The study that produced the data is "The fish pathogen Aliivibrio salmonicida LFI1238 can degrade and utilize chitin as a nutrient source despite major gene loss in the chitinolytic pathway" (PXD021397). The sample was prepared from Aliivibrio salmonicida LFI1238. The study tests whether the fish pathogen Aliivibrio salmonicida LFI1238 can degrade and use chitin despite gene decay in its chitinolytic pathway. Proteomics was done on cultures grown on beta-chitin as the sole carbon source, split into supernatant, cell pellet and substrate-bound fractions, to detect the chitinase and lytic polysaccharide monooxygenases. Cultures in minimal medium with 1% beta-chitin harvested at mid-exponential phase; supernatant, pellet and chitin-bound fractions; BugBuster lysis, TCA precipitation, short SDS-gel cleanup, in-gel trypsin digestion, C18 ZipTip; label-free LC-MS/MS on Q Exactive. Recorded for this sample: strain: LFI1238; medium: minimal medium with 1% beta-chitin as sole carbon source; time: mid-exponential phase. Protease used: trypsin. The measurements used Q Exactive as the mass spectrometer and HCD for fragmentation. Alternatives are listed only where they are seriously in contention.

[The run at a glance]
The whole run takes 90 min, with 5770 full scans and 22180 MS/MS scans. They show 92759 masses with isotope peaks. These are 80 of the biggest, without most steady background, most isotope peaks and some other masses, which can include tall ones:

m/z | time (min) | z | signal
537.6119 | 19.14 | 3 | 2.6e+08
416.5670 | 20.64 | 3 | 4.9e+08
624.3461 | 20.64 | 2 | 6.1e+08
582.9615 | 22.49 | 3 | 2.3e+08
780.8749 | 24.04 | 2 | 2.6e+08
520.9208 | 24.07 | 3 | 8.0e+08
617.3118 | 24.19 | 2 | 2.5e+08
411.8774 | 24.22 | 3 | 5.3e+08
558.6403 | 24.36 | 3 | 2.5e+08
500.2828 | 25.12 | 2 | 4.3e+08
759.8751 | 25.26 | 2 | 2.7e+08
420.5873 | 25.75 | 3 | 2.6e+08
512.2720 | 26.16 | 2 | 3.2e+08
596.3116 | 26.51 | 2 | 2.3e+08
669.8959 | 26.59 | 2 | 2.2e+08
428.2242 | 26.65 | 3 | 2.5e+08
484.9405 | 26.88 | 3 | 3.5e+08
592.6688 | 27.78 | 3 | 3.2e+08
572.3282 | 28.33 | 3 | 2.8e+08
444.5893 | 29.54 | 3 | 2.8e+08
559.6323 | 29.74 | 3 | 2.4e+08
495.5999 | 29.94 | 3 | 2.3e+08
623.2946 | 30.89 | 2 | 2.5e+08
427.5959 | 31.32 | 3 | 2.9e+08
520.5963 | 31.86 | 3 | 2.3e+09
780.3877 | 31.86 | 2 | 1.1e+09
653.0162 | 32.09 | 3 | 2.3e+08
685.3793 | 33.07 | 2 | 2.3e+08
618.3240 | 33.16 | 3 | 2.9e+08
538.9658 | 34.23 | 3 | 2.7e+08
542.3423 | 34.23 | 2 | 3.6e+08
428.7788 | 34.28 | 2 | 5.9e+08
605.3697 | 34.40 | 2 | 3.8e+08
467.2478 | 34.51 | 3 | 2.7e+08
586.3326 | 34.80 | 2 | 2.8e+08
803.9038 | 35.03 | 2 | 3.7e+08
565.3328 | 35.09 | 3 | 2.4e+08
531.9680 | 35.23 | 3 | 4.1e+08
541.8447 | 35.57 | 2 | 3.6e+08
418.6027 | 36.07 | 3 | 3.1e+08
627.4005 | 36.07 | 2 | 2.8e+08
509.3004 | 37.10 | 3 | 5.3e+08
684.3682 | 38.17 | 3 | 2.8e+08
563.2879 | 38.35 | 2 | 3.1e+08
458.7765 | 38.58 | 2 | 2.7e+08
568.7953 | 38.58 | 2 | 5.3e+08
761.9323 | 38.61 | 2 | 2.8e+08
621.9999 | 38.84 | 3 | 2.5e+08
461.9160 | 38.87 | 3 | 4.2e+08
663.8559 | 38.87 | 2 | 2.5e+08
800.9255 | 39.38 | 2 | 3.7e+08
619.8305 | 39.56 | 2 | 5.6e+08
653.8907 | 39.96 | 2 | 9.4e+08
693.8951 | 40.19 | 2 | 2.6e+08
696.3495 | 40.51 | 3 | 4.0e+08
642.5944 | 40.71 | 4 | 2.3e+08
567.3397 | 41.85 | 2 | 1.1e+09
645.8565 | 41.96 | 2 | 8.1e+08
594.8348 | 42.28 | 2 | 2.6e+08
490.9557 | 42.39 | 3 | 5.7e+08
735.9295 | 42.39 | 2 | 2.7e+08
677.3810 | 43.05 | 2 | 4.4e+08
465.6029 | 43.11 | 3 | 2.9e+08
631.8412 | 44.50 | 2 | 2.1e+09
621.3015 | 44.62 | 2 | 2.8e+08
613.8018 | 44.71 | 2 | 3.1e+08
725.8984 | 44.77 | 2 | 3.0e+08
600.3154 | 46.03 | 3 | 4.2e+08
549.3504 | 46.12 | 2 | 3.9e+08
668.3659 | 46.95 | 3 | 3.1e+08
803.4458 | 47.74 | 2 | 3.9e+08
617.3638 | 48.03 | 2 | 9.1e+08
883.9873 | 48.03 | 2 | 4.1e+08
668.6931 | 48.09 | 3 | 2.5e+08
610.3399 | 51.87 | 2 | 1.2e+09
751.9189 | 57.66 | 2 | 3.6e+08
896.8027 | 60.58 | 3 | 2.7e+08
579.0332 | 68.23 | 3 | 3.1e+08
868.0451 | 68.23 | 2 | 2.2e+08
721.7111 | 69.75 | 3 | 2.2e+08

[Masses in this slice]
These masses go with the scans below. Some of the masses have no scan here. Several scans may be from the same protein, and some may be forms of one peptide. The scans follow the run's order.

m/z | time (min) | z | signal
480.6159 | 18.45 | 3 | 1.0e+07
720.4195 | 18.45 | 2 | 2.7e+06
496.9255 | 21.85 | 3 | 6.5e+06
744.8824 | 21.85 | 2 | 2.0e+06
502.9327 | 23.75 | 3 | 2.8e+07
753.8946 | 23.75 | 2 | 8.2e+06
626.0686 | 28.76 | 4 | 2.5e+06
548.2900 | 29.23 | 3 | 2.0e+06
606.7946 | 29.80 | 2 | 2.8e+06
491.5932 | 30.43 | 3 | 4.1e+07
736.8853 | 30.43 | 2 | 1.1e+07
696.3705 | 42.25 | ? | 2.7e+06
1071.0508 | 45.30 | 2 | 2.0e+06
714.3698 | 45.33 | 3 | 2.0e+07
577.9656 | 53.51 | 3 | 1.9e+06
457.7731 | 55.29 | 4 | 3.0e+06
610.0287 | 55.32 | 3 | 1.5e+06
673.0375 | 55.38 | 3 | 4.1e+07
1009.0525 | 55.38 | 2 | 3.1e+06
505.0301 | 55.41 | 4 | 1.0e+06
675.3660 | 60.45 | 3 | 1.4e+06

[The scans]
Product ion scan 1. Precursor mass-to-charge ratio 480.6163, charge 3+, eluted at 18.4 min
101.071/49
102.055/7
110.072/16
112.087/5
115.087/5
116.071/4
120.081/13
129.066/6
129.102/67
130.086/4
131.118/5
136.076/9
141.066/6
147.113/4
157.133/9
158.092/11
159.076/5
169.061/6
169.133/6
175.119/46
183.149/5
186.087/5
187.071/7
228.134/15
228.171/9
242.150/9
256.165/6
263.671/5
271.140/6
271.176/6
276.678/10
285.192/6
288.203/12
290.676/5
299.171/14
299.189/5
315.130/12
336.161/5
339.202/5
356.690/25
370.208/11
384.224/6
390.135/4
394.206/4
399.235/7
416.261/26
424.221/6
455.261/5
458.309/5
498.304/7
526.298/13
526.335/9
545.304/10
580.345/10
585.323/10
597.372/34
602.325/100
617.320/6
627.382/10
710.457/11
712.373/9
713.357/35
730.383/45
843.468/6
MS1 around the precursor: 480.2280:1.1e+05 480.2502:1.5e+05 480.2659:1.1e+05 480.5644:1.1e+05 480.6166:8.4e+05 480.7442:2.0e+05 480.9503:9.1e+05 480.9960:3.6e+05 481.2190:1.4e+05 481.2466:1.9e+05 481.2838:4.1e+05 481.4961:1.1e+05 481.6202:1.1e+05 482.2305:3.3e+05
Peak assignments:
ion	m/z
y1	175.119
y2	288.203
y3	416.261
y4	545.304
y5	602.325
y6	730.383
y7	843.468
b2	228.171
b5	526.335
b5^2+	263.671
b6	597.372
b6^2+	299.189
b7	710.457
y1-NH3	158.092
y2-NH3	271.176
y3-NH3	399.235
y6-H2O	712.373
y6-NH3	713.357
y6-H2O^2+	356.690
b6-NH3	580.345
b6-NH3^2+	290.676
internal GE-CO	159.076
internal GE-H2O	169.061
internal QG	186.087
internal GE	187.071
internal VQ	228.134
internal IQ	242.150
internal AAI	256.165
internal QAA	271.140
internal VQA	299.171
internal QGE	315.130
internal VQAA	370.208
internal QAAI	384.224
imm(Q)	101.071
imm(E)	102.055
imm(R-NH3)	112.087
Hits:
#1 VKVQAAIQGEQLR (98%)
Source protein: Nucleotide-binding protein VSAL_I1728 (VSAL_I1728, B6EN03)

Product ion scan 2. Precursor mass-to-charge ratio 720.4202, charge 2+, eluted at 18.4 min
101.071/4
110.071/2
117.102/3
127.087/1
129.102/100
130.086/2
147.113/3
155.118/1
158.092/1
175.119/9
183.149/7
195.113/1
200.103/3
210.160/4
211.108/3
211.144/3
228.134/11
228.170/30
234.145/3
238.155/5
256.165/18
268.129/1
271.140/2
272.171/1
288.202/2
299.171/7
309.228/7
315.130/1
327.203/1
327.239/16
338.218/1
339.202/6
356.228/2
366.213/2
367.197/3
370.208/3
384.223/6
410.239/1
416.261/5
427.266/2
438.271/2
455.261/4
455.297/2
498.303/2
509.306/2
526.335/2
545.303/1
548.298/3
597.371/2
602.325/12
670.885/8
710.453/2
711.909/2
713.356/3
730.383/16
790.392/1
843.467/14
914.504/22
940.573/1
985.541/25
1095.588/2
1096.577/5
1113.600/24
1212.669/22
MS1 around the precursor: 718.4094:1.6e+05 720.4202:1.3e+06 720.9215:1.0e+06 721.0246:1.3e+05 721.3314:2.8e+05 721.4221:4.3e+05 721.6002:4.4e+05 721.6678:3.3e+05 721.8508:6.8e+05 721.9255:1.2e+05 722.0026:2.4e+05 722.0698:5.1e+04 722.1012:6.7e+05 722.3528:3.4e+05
The same neutral mass as scan 1, in a different charge state and at about the same time. Shared peaks include scan 1's b7, y1, y2, y3, y4, y5, y6 and y7.
Peak assignments:
ion	m/z
y1	175.119
y2	288.202
y3	416.261
y4	545.303
y5	602.325
y6	730.383
y7	843.467
y8	914.504
y9	985.541
y10	1113.600
y11	1212.669
y12^2+	670.885
b2	228.170
b3	327.239
b4	455.297
b5	526.335
b6	597.371
b7	710.453
y1-NH3	158.092
y6-NH3	713.356
y10-H2O	1095.588
y10-NH3	1096.577
y10-H2O^2+	548.298
b2-H2O	210.160
b2-NH3	211.144
b3-H2O	309.228
b4-NH3	438.271
b5-NH3	509.306
precursor-NH3^2+	711.909
internal QA	200.103
internal VQ	228.134
internal AAI	256.165
internal QAA	271.140
internal VQA	299.171
internal QGE	315.130
internal KVQ	356.228
internal VQAA	370.208
internal QAAI	384.223
internal KVQA	427.266
imm(Q)	101.071
Hits:
#1 VKVQAAIQGEQLR (99%)
Source protein: Nucleotide-binding protein VSAL_I1728 (VSAL_I1728, B6EN03)

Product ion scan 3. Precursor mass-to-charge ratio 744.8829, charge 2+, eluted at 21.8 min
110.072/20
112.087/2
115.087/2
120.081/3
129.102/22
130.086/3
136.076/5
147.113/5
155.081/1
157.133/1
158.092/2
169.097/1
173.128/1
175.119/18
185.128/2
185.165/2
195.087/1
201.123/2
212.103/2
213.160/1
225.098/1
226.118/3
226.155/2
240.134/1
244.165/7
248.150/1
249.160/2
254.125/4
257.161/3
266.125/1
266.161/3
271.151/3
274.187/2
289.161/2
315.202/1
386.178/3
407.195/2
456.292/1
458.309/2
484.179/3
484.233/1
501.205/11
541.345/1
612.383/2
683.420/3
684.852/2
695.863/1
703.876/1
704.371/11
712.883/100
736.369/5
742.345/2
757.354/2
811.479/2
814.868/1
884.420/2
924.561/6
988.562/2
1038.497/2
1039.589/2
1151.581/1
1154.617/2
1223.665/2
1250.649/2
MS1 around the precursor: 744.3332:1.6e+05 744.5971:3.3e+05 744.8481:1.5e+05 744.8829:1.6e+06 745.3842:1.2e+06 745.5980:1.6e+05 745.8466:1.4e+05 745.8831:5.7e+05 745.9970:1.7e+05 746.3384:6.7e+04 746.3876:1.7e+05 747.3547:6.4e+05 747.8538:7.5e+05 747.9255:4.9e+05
Peak assignments:
ion	m/z
y1	175.119
y2	274.187
y4	458.309
y9	988.562
b2	271.151
b3	386.178
b4	501.205
b6	742.345
b7^2+	407.195
b8	884.420
y1-NH3	158.092
y2-NH3	257.161
y5-CH4SO	541.345
y6-CH4SO	612.383
y7-CH4SO	683.420
y8-CH4SO	811.479
y9-CH4SO	924.561
y10-CH4SO	1039.589
y11-CH4SO	1154.617
b2-NH3	254.125
b4-NH3	484.179
b10-CH4SO	1038.497
b11-CH4SO	1151.581
b12-CH4SO	1250.649
precursor-CH4SO^2+	712.883
precursor-NH3^2+	736.369
imm(R-NH3)	112.087
Hits:
#1 NRDDLQAAM(ox)AIVR (99%)
Source protein: Nucleotide-binding protein VSAL_I1728 (VSAL_I1728, B6EN03)

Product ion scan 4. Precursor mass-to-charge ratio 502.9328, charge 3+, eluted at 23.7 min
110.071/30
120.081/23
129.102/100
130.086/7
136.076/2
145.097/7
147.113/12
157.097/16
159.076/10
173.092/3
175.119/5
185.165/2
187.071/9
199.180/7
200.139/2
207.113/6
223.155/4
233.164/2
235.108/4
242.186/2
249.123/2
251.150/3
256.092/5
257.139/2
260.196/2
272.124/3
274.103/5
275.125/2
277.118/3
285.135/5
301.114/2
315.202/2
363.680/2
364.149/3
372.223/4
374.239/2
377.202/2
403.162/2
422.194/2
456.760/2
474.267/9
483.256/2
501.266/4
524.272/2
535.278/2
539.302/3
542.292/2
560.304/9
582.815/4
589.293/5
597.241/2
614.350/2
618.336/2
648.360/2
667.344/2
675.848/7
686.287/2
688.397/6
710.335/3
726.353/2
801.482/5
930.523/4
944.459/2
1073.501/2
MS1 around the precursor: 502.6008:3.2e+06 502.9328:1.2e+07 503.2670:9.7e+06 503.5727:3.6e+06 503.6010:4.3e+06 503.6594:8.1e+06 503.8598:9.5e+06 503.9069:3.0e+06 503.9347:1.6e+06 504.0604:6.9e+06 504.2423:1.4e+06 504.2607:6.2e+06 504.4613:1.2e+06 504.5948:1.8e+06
Peak assignments:
ion	m/z
y1	147.113
y2	260.196
y3	374.239
y5	560.304
y6	688.397
y7	801.482
y8	930.523
y9^2+	539.302
y10^2+	582.815
y11^2+	618.336
y12^2+	675.848
b2	157.097
b3	272.124
y1-NH3	130.086
y2-H2O	242.186
y5-H2O	542.292
y8-H2O^2+	456.760
a2	129.102
internal AS	159.076
internal DA	187.071
internal SF-CO	207.113
internal SF	235.108
internal FE-CO	249.123
internal DAS-H2O	256.092
internal DAS	274.103
internal FE	277.118
internal GEN	301.114
internal SFE	364.149
imm(F)	120.081
Hits:
#1 GVDASFELKGENIK (99%)
Source protein: Nucleotide-binding protein VSAL_I1728 (VSAL_I1728, B6EN03)

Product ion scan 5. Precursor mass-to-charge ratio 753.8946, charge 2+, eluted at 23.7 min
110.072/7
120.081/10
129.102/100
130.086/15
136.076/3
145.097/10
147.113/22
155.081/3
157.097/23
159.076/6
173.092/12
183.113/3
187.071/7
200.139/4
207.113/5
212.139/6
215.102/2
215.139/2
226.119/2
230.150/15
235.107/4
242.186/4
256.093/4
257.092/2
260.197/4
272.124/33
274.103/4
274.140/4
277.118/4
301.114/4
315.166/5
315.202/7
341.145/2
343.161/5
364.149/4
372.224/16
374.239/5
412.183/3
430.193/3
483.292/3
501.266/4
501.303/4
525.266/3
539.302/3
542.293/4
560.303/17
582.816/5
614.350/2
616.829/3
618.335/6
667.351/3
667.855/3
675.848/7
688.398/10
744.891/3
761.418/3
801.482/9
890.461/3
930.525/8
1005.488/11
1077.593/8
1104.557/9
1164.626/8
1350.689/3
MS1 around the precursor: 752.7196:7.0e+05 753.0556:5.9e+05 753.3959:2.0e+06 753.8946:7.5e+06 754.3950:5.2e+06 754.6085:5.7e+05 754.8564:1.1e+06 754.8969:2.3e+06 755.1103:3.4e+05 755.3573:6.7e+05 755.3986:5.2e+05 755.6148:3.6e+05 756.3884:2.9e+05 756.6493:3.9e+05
The same neutral mass as scan 4, in a different charge state and at about the same time. The peaks in common include scan 4's y5, y6, y7, y8, y9^2+, y10^2+, y11^2+ and y12^2+.
Peak assignments:
ion	m/z
y1	147.113
y2	260.197
y3	374.239
y5	560.303
y6	688.398
y7	801.482
y8	930.525
y9	1077.593
y9^2+	539.302
y10	1164.626
y10^2+	582.816
y11^2+	618.335
y12	1350.689
y12^2+	675.848
b2	157.097
b3	272.124
b4	343.161
b5	430.193
y1-NH3	130.086
y2-H2O	242.186
y5-H2O	542.293
b5-H2O	412.183
a2	129.102
a4	315.166
precursor-H2O^2+	744.891
internal AS	159.076
internal DA	187.071
internal SF-CO	207.113
internal VD	215.102
internal SF	235.107
internal DAS-H2O	256.093
internal DAS	274.103
internal FE	277.118
internal GEN	301.114
internal SFE	364.149
imm(F)	120.081
Hits:
#1 GVDASFELKGENIK (99%)
Source protein: Nucleotide-binding protein VSAL_I1728 (VSAL_I1728, B6EN03)

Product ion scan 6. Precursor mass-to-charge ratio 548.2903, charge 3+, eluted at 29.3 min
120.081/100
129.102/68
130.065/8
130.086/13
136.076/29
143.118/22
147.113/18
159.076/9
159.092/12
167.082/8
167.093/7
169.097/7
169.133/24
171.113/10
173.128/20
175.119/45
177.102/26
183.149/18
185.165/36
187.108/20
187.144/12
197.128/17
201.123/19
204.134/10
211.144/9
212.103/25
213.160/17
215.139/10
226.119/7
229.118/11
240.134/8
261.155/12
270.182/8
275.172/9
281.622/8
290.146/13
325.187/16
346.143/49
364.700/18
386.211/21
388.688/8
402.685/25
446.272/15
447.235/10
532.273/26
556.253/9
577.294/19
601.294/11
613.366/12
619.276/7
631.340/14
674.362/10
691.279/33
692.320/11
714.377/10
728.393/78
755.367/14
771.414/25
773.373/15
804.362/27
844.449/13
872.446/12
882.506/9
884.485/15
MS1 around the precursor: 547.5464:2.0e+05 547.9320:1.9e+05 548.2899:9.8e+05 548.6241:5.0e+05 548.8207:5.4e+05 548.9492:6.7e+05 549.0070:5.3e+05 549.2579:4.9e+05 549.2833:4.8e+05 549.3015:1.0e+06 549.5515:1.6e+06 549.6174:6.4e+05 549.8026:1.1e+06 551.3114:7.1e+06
Peak assignments:
ion	m/z
y1	147.113
y2	261.155
y3	447.235
y5	674.362
y6	771.414
y6^2+	386.211
b2	159.076
b7	773.373
b8	872.446
y1-H2O	129.102
y1-NH3	130.086
b7-H2O	755.367
a8	844.449
imm(W)	159.092
Hits:
#1 GTLDRETVPNLWNK (90%)
Source protein: STAS domain-containing protein (VSAL_I0509, B6EMB3)

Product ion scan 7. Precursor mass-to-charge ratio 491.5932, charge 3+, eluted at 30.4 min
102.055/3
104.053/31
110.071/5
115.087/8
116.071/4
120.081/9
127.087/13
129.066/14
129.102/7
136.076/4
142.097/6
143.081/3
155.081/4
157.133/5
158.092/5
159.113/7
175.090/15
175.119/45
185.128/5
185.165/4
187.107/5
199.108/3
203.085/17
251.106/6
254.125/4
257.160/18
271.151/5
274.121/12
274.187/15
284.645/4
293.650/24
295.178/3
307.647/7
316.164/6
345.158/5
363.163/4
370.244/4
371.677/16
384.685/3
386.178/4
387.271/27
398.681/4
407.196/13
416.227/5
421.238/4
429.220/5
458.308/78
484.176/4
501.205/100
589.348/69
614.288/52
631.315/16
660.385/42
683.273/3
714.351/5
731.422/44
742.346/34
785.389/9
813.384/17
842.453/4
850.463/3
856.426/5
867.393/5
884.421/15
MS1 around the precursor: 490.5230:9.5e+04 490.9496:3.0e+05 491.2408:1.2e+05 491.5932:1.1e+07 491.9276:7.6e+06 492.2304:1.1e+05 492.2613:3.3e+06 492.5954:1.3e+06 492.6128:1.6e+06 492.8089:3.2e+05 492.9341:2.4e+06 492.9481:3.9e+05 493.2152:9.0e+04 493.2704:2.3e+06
Relative to scan 3, the neutral mass is about 15.99 Da lighter. Shared peaks include scan 3's b3, b4, b6, b7^2+, b8, y1, y2 and y4.
Peak assignments:
ion	m/z
y1	175.119
y2	274.187
y3	387.271
y4	458.308
y5	589.348
y5^2+	295.178
y6	660.385
y7	731.422
b2	271.151
b3	386.178
b4	501.205
b4^2+	251.106
b5	614.288
b5^2+	307.647
b6	742.346
b6^2+	371.677
b7	813.384
b7^2+	407.196
b8	884.421
y1-NH3	158.092
y2-NH3	257.160
y3-NH3	370.244
y8-NH3	842.453
b2-NH3	254.125
b4-NH3	484.176
b6-NH3^2+	363.163
b7-NH3^2+	398.681
b8-NH3	867.393
a6	714.351
a7	785.389
a8	856.426
internal AA-CO	115.087
internal AA	143.081
internal AI-CO	157.133
internal AM-CO	175.090
internal AI	185.128
internal AM	203.085
internal AAM	274.121
internal AAMA	345.158
imm(M)	104.053
Hits:
#1 NRDDLQAAMAIVR (99%)
Source protein: Nucleotide-binding protein VSAL_I1728 (VSAL_I1728, B6EN03)

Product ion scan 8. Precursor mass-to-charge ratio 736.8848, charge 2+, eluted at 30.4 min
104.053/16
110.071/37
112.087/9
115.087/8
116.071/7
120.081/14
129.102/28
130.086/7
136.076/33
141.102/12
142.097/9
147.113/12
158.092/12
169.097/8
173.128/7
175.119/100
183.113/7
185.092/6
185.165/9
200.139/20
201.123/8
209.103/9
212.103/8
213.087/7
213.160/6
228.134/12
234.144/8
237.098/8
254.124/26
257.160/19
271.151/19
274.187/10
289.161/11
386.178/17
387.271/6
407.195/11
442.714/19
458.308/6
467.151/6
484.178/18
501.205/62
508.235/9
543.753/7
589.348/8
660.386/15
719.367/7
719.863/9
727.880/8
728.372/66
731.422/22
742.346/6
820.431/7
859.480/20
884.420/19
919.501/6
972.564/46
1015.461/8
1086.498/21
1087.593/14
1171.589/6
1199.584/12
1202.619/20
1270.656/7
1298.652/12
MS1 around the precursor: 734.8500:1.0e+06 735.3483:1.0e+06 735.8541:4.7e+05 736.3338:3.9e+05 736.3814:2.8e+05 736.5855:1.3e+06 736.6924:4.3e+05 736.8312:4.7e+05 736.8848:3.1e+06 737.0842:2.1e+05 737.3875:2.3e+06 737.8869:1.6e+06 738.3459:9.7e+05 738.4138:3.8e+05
The same neutral mass as scan 7, at another charge and at about the same time. Shared peaks include that scan's b8, y1, y2, y3, y4, y5, y6 and y7.
Peak assignments:
ion	m/z
y1	175.119
y2	274.187
y3	387.271
y4	458.308
y5	589.348
y6	660.386
y7	731.422
y8	859.480
y9	972.564
y10	1087.593
y11	1202.619
b2	271.151
b3	386.178
b4	501.205
b6	742.346
b7^2+	407.195
b8	884.420
b8^2+	442.714
b9	1015.461
b9^2+	508.235
b10	1086.498
b10^2+	543.753
b11	1199.584
b12	1298.652
y1-NH3	158.092
y2-NH3	257.160
b2-NH3	254.124
b4-NH3	484.178
a11	1171.589
a12	1270.656
precursor-H2O^2+	727.880
precursor-NH3^2+	728.372
internal IV-CO	185.165
internal IV	213.160
imm(M)	104.053
imm(R-NH3)	112.087
Hits:
#1 NRDDLQAAMAIVR (99%)
Source protein: Nucleotide-binding protein VSAL_I1728 (VSAL_I1728, B6EN03)

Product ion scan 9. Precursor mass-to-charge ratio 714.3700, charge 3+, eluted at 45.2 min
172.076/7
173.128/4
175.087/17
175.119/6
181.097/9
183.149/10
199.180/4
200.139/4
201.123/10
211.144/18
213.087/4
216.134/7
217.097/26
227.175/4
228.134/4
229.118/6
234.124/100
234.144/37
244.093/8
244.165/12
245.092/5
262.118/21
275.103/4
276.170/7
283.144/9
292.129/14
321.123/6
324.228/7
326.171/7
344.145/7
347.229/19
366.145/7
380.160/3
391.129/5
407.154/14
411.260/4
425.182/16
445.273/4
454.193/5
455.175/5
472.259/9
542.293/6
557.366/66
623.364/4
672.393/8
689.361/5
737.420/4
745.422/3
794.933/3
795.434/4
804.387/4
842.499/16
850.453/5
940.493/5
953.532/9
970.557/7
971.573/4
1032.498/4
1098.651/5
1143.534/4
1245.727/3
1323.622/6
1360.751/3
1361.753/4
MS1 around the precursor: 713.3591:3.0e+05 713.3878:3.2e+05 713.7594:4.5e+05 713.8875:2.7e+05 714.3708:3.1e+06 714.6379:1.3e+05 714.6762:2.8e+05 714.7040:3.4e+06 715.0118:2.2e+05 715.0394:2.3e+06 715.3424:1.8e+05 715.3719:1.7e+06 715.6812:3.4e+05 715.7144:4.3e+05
Peak assignments:
ion	m/z
y2	234.144
y3	347.229
y5	557.366
y6	672.393
y8	842.499
y9	970.557
y10	1098.651
y11	1245.727
y11^2+	623.364
y12	1360.751
y13^2+	737.420
y14^2+	794.933
y16^2+	940.493
b2	262.118
b3	425.182
y2-H2O	216.134
y9-NH3	953.532
y15-NH3^2+	850.453
b2-NH3	245.092
a2	234.124
internal IS-CO	173.128
internal PL-CO	183.149
internal LI-CO	199.180
internal IS	201.123
internal PL	211.144
internal DP	213.087
internal LI	227.175
internal DI	229.118
internal QD	244.093
internal FK	276.170
internal YQ	292.129
internal PLI	324.228
internal IDP	326.171
internal DID	344.145
internal YQD	407.154
internal PLIS	411.260
y14^2+ isotope	795.434
y12 isotope	1361.753
Hits:
#1 NFYQDIDFKQGIDPLISK (99%)
Source protein: Nucleotide-binding protein VSAL_I1728 (VSAL_I1728, B6EN03)

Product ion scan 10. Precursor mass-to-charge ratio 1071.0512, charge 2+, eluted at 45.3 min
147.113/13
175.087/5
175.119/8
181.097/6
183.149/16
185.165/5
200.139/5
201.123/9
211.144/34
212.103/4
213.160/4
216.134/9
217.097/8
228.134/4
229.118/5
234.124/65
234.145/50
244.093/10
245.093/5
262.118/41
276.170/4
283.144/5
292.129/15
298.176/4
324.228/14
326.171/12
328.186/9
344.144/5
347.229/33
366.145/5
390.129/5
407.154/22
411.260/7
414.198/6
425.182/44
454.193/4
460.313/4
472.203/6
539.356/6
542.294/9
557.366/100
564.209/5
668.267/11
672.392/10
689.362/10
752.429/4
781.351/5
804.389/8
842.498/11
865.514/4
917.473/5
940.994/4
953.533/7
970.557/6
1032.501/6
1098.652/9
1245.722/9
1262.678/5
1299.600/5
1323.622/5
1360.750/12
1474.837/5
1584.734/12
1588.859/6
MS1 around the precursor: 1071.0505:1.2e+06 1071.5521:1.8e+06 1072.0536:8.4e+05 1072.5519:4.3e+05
The same neutral mass as scan 9, in a different charge state and at about the same time. Recurring here: scan 9's y3, y5, y6, y8, y9, y10, y11 and y12.
Peak assignments:
ion	m/z
y1	147.113
y2	234.145
y3	347.229
y4	460.313
y5	557.366
y6	672.392
y8	842.498
y9	970.557
y10	1098.652
y11	1245.722
y12	1360.750
y14	1588.859
b2	262.118
b3	425.182
b5	668.267
b6	781.351
b10	1299.600
b13	1584.734
y2-H2O	216.134
y5-H2O	539.356
y9-NH3	953.533
b2-NH3	245.093
a2	234.124
internal PL-CO	183.149
internal IS	201.123
internal PL	211.144
internal DI	229.118
internal QD	244.093
internal FK	276.170
internal YQ	292.129
internal PLI	324.228
internal IDP	326.171
internal DID	344.144
internal YQD	407.154
internal PLIS	411.260
internal QGID	414.198
internal QDID	472.203
Hits:
#1 NFYQDIDFKQGIDPLISK (99%)
Source protein: Nucleotide-binding protein VSAL_I1728 (VSAL_I1728, B6EN03)

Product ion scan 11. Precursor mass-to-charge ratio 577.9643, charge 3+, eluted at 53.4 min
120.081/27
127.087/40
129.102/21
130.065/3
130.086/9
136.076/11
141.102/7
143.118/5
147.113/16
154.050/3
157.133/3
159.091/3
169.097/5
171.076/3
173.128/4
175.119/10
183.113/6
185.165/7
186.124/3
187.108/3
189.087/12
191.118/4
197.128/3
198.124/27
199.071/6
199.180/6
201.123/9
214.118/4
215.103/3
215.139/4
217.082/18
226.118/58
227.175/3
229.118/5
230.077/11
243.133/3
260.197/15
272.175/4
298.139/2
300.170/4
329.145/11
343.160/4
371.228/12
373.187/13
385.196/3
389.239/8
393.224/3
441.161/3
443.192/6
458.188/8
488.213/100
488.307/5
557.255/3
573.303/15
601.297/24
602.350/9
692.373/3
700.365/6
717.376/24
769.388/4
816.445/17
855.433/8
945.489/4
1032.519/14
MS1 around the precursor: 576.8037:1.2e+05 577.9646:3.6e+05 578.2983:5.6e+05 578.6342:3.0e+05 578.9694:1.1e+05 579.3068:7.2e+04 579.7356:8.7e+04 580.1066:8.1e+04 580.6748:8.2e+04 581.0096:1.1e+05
Peak assignments:
ion	m/z
y1	147.113
y2	260.197
y3	389.239
y4	488.307
y5	602.350
y6	717.376
y7	816.445
y8	945.489
y9	1032.519
b2	226.118
b3	373.187
b4	488.213
b5	601.297
b6	700.365
y1-H2O	129.102
y1-NH3	130.086
y3-H2O	371.228
b7-H2O	769.388
a1	127.087
a2	198.124
a5	573.303
internal VS-H2O	169.097
internal NV-CO	186.124
internal VS	187.108
internal SE-CO	189.087
internal SE-H2O	199.071
internal DI-CO	201.123
internal NV	214.118
internal VD	215.103
internal EL-CO	215.139
internal SE	217.082
internal DI	229.118
internal DN	230.077
internal EL	243.133
internal VDN	329.145
internal NVE	343.160
internal EVDN	458.188
imm(F)	120.081
Hits:
#1 (cam)-PAFDIVSEVDNVELK (75%)
Source protein: Nucleotide-binding protein VSAL_I1728 (VSAL_I1728, B6EN03), if the peptide is right

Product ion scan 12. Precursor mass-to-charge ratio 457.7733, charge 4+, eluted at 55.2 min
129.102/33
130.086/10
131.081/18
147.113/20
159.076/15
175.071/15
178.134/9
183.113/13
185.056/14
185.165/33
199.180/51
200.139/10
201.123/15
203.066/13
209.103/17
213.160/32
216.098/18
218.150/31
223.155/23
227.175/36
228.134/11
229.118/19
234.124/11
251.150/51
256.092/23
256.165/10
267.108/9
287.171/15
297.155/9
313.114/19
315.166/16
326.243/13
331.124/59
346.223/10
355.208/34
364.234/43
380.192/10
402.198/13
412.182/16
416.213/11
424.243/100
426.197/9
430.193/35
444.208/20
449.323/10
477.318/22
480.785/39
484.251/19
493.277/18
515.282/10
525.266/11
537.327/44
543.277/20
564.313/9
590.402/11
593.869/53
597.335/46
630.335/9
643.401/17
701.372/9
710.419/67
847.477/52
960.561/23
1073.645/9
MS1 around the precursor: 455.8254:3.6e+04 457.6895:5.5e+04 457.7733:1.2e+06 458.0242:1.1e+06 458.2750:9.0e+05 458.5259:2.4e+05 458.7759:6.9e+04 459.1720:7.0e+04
Peak assignments:
ion	m/z
y1	147.113
y2	218.150
y3	355.208
y4	484.251
y5	597.335
y6	710.419
y7	847.477
y7^2+	424.243
y8	960.561
y8^2+	480.785
y9	1073.645
y9^2+	537.327
y10^2+	593.869
y11^2+	643.401
b2	229.118
b5	444.208
b6	543.277
y1-H2O	129.102
y1-NH3	130.086
y2-H2O	200.139
b5-H2O	426.197
b6-H2O	525.266
a2	201.123
a5	416.213
a6	515.282
internal SA-CO	131.081
internal SA	159.076
internal DS-CO	175.071
internal DS-H2O	185.056
internal VL-CO	185.165
internal LL-CO	199.180
internal DS	203.066
internal HA	209.103
internal VL	213.160
internal SAG	216.098
internal LH-CO	223.155
internal LL	227.175
internal AGV	228.134
internal LH	251.150
internal GVV	256.165
internal EH	267.108
internal SAGV	315.166
internal VLL	326.243
internal DSAG	331.124
internal LLH	364.234
internal IEH	380.192
internal LLLH	477.318
internal HLIE	493.277
Hits:
#1 IDSAGVVLLLHLIEHAK (99%)
Source protein: STAS domain-containing protein (VSAL_I0509, B6EMB3)

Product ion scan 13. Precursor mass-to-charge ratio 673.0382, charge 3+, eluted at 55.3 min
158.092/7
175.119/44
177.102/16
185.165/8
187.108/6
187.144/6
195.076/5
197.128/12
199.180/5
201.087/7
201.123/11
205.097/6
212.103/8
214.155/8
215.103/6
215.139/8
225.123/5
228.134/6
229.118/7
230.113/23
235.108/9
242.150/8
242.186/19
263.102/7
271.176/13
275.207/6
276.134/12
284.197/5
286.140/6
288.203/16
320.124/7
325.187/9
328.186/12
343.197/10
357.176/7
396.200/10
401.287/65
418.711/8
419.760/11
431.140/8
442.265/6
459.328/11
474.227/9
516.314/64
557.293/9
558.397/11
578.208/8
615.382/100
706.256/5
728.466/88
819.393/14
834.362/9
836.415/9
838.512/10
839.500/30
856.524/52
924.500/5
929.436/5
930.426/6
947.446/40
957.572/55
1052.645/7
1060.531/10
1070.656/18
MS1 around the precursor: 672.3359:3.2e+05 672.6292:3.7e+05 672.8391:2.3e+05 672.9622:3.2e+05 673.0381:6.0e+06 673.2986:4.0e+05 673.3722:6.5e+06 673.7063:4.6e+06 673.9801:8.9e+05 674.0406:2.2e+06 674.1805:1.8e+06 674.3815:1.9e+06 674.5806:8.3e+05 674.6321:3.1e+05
Peak assignments:
ion	m/z
y1	175.119
y2	288.203
y3	401.287
y4	516.314
y5	615.382
y6	728.466
y7	856.524
y8	957.572
y9	1070.656
b2	242.186
b4	442.265
b5	557.293
b7	819.393
b8	947.446
b8^2+	474.227
b9	1060.531
y1-NH3	158.092
y2-NH3	271.176
y7-H2O	838.512
y7-NH3	839.500
y7-H2O^2+	419.760
y9-H2O	1052.645
b8-H2O	929.436
b8-NH3	930.426
internal VD-CO	187.108
internal LT-CO	187.144
internal LT-H2O	197.128
internal AE	201.087
internal DI-CO	201.123
internal TQ-H2O	212.103
internal QL-CO	214.155
internal VD	215.103
internal LT	215.139
internal DI	229.118
internal TQ	230.113
internal DF-CO	235.108
internal QL	242.150
internal DF	263.102
internal FQ	276.134
internal QLT-H2O	325.187
internal LVD	328.186
internal QLT	343.197
internal AEDD	431.140
Hits:
#1 IKAEDDFQLTQLVDILR (99%)
Source protein: Nucleotide-binding protein VSAL_I1728 (VSAL_I1728, B6EN03)

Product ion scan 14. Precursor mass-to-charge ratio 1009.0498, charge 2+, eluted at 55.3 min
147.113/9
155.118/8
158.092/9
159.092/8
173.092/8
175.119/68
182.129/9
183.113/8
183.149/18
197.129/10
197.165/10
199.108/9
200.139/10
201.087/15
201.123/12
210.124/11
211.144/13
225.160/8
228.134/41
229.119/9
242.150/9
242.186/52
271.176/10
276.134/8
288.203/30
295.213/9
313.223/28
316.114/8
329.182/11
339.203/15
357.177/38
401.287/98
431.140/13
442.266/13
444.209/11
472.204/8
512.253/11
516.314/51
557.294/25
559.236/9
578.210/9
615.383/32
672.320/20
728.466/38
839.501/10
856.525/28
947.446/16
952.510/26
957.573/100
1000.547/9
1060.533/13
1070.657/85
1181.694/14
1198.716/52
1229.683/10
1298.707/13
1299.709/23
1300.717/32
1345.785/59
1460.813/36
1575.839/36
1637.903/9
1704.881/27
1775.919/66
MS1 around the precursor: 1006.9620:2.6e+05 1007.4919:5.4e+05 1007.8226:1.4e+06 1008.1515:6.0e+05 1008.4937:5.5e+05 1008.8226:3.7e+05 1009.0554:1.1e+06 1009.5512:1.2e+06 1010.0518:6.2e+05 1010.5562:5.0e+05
The same neutral mass as scan 13, in a different charge state and at about the same time. Recurring here: that scan's y2, y3, y4, y5, y6, y7, y8 and y9.
Peak assignments:
ion	m/z
y1	175.119
y2	288.203
y3	401.287
y4	516.314
y5	615.383
y6	728.466
y7	856.525
y8	957.573
y9	1070.657
y10	1198.716
y11	1345.785
y12	1460.813
y13	1575.839
y14	1704.881
y15	1775.919
y16^2+	952.510
b2	242.186
b3	313.223
b4	442.266
b5	557.294
b6	672.320
b8	947.446
b9	1060.533
y1-NH3	158.092
y2-NH3	271.176
y7-NH3	839.501
y10-NH3	1181.694
b2-NH3	225.160
b3-H2O	295.213
precursor-NH3^2+	1000.547
internal AE-CO	173.092
internal KA	200.139
internal AE	201.087
internal DI-CO	201.123
internal DI	229.119
internal QL	242.150
internal FQ	276.134
internal AED	316.114
internal KAE	329.182
internal AEDD	431.140
internal KAED	444.209
Hits:
#1 IKAEDDFQLTQLVDILR (99%)
Source protein: Nucleotide-binding protein VSAL_I1728 (VSAL_I1728, B6EN03)

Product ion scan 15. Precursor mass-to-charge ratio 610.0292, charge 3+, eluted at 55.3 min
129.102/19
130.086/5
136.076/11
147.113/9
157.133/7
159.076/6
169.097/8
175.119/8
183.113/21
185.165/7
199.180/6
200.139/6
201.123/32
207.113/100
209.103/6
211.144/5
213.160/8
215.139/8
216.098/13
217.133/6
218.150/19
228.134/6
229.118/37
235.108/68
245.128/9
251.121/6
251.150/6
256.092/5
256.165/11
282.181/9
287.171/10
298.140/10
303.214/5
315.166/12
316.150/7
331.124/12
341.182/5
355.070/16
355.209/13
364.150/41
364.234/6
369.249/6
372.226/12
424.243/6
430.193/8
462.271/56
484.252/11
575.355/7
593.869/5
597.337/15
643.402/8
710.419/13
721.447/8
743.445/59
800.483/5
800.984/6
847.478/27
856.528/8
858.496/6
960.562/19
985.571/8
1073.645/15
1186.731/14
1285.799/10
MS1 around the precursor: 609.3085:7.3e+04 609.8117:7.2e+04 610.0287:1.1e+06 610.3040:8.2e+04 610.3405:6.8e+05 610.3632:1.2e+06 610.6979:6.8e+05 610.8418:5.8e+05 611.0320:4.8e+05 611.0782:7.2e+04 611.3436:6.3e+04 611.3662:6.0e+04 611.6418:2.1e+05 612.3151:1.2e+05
Same neutral mass as scan 12, at another charge and at about the same time. Shared peaks include that scan's y5, y6, y7, y7^2+, y8, y9, y10^2+ and y11^2+.
Peak assignments:
ion	m/z
y1	147.113
y2	218.150
y3	355.209
y4	484.252
y5	597.337
y6	710.419
y7	847.478
y7^2+	424.243
y8	960.562
y9	1073.645
y10	1186.731
y10^2+	593.869
y11	1285.799
y11^2+	643.402
y13^2+	721.447
y15^2+	800.483
b2	229.118
b3	316.150
y1-H2O	129.102
y1-NH3	130.086
y2-H2O	200.139
b3-H2O	298.140
a2	201.123
internal SAG	216.098
internal AGV	228.134
internal GVV	256.165
internal SAGV	315.166
internal DSAG	331.124
internal LLH	364.234
internal GVVL	369.249
y15^2+ isotope	800.984
Hits:
#1 IDSAGVVLLLHLIEHAK (99%)
Source protein: STAS domain-containing protein (VSAL_I0509, B6EMB3)
Further peaks fit a co-eluting peptide: SFELPALPFAK [z=2] - b2 235.108, b3 364.150, y4 462.271, y5 575.355, y7 743.445, y8 856.528, y9 985.571

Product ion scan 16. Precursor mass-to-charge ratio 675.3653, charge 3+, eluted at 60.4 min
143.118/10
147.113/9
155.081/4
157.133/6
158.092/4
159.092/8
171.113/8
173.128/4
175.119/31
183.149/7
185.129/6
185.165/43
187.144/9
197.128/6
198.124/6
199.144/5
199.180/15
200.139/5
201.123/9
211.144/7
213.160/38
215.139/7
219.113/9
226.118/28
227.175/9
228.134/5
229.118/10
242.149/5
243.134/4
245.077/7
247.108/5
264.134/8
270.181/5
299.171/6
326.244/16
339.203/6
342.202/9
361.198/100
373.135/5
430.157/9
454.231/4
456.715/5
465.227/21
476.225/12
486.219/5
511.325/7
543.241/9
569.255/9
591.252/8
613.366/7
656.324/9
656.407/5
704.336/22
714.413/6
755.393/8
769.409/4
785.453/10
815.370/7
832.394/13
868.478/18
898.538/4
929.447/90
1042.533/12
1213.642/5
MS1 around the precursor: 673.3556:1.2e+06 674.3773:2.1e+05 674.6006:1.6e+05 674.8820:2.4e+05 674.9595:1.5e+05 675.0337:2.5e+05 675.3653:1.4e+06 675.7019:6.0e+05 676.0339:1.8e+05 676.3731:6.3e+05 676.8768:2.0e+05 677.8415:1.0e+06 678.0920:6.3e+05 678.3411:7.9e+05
Peak assignments:
ion	m/z
y1	175.119
y2	361.198
y3	476.225
y4	591.252
y5	704.336
y6	832.394
y7	929.447
y7^2+	465.227
y8	1042.533
b2	213.160
b3	326.244
b8	868.478
y1-NH3	158.092
y6-NH3	815.370
y7-NH3^2+	456.715
a2	185.165
internal GI-CO	143.118
internal GI	171.113
internal LP-CO	183.149
internal PQ-CO	198.124
internal II-CO	199.180
internal ID-CO	201.123
internal LP	211.144
internal PQ	226.118
internal II	227.175
internal ID	229.118
internal QL	242.149
internal DE	245.077
internal QGI	299.171
internal LPQ	339.203
internal IID	342.202
internal DEQ	373.135
internal DEQG	430.157
internal PQLD	454.231
internal IDEQ	486.219
internal PQLDD	569.255
imm(W)	159.092
Hits:
#1 VIIIDEQGILPQLDDWR isolated at M+1 (98%)
Source protein: Lipoprotein (VSAL_I1296, B6EK31)

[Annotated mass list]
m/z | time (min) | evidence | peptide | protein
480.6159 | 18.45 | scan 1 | VKVQAAIQGEQLR | VSAL_I1728
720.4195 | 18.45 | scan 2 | VKVQAAIQGEQLR | VSAL_I1728
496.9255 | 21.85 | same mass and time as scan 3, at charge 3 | NRDDLQAAM(ox)AIVR | VSAL_I1728
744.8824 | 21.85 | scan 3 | NRDDLQAAM(ox)AIVR | VSAL_I1728
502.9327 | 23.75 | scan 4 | GVDASFELKGENIK | VSAL_I1728
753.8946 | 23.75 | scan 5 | GVDASFELKGENIK | VSAL_I1728
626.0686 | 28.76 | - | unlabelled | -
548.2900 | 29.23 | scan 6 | GTLDRETVPNLWNK | STAS domain-containing protein (B6EMB3)
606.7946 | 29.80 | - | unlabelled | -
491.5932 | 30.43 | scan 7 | NRDDLQAAMAIVR | VSAL_I1728
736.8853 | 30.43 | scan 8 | NRDDLQAAMAIVR | VSAL_I1728
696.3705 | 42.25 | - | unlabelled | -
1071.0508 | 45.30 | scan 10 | NFYQDIDFKQGIDPLISK | VSAL_I1728
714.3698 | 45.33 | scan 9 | NFYQDIDFKQGIDPLISK | VSAL_I1728
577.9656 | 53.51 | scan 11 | (cam)-PAFDIVSEVDNVELK (uncertain) | VSAL_I1728, if the peptide is right
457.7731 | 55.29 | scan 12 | IDSAGVVLLLHLIEHAK | STAS domain-containing protein (B6EMB3)
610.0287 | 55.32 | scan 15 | IDSAGVVLLLHLIEHAK | STAS domain-containing protein (B6EMB3)
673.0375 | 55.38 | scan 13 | IKAEDDFQLTQLVDILR | VSAL_I1728
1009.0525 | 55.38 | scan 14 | IKAEDDFQLTQLVDILR | VSAL_I1728
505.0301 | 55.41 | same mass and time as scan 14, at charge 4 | IKAEDDFQLTQLVDILR | VSAL_I1728
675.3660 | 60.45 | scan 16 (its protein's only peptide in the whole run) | VIIIDEQGILPQLDDWR isolated at M+1 | Lipoprotein (B6EK31) (rests on one peptide)

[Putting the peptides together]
- Scans 1, 2, 3, 4, 5, 7, 8, 9, 10, 13 and 14: 5 peptides of Nucleotide-binding protein VSAL_I1728 (VSAL_I1728, B6EN03). These scans cover residues 34-64, 88-105, 116-128 and 133-145 of its 160 residues. Scan 11 may belong here too.
- Scans 6, 12 and 15: 2 peptides of STAS domain-containing protein (VSAL_I0509, B6EMB3). These scans cover residues 18-31 and 52-68 of its 106 residues.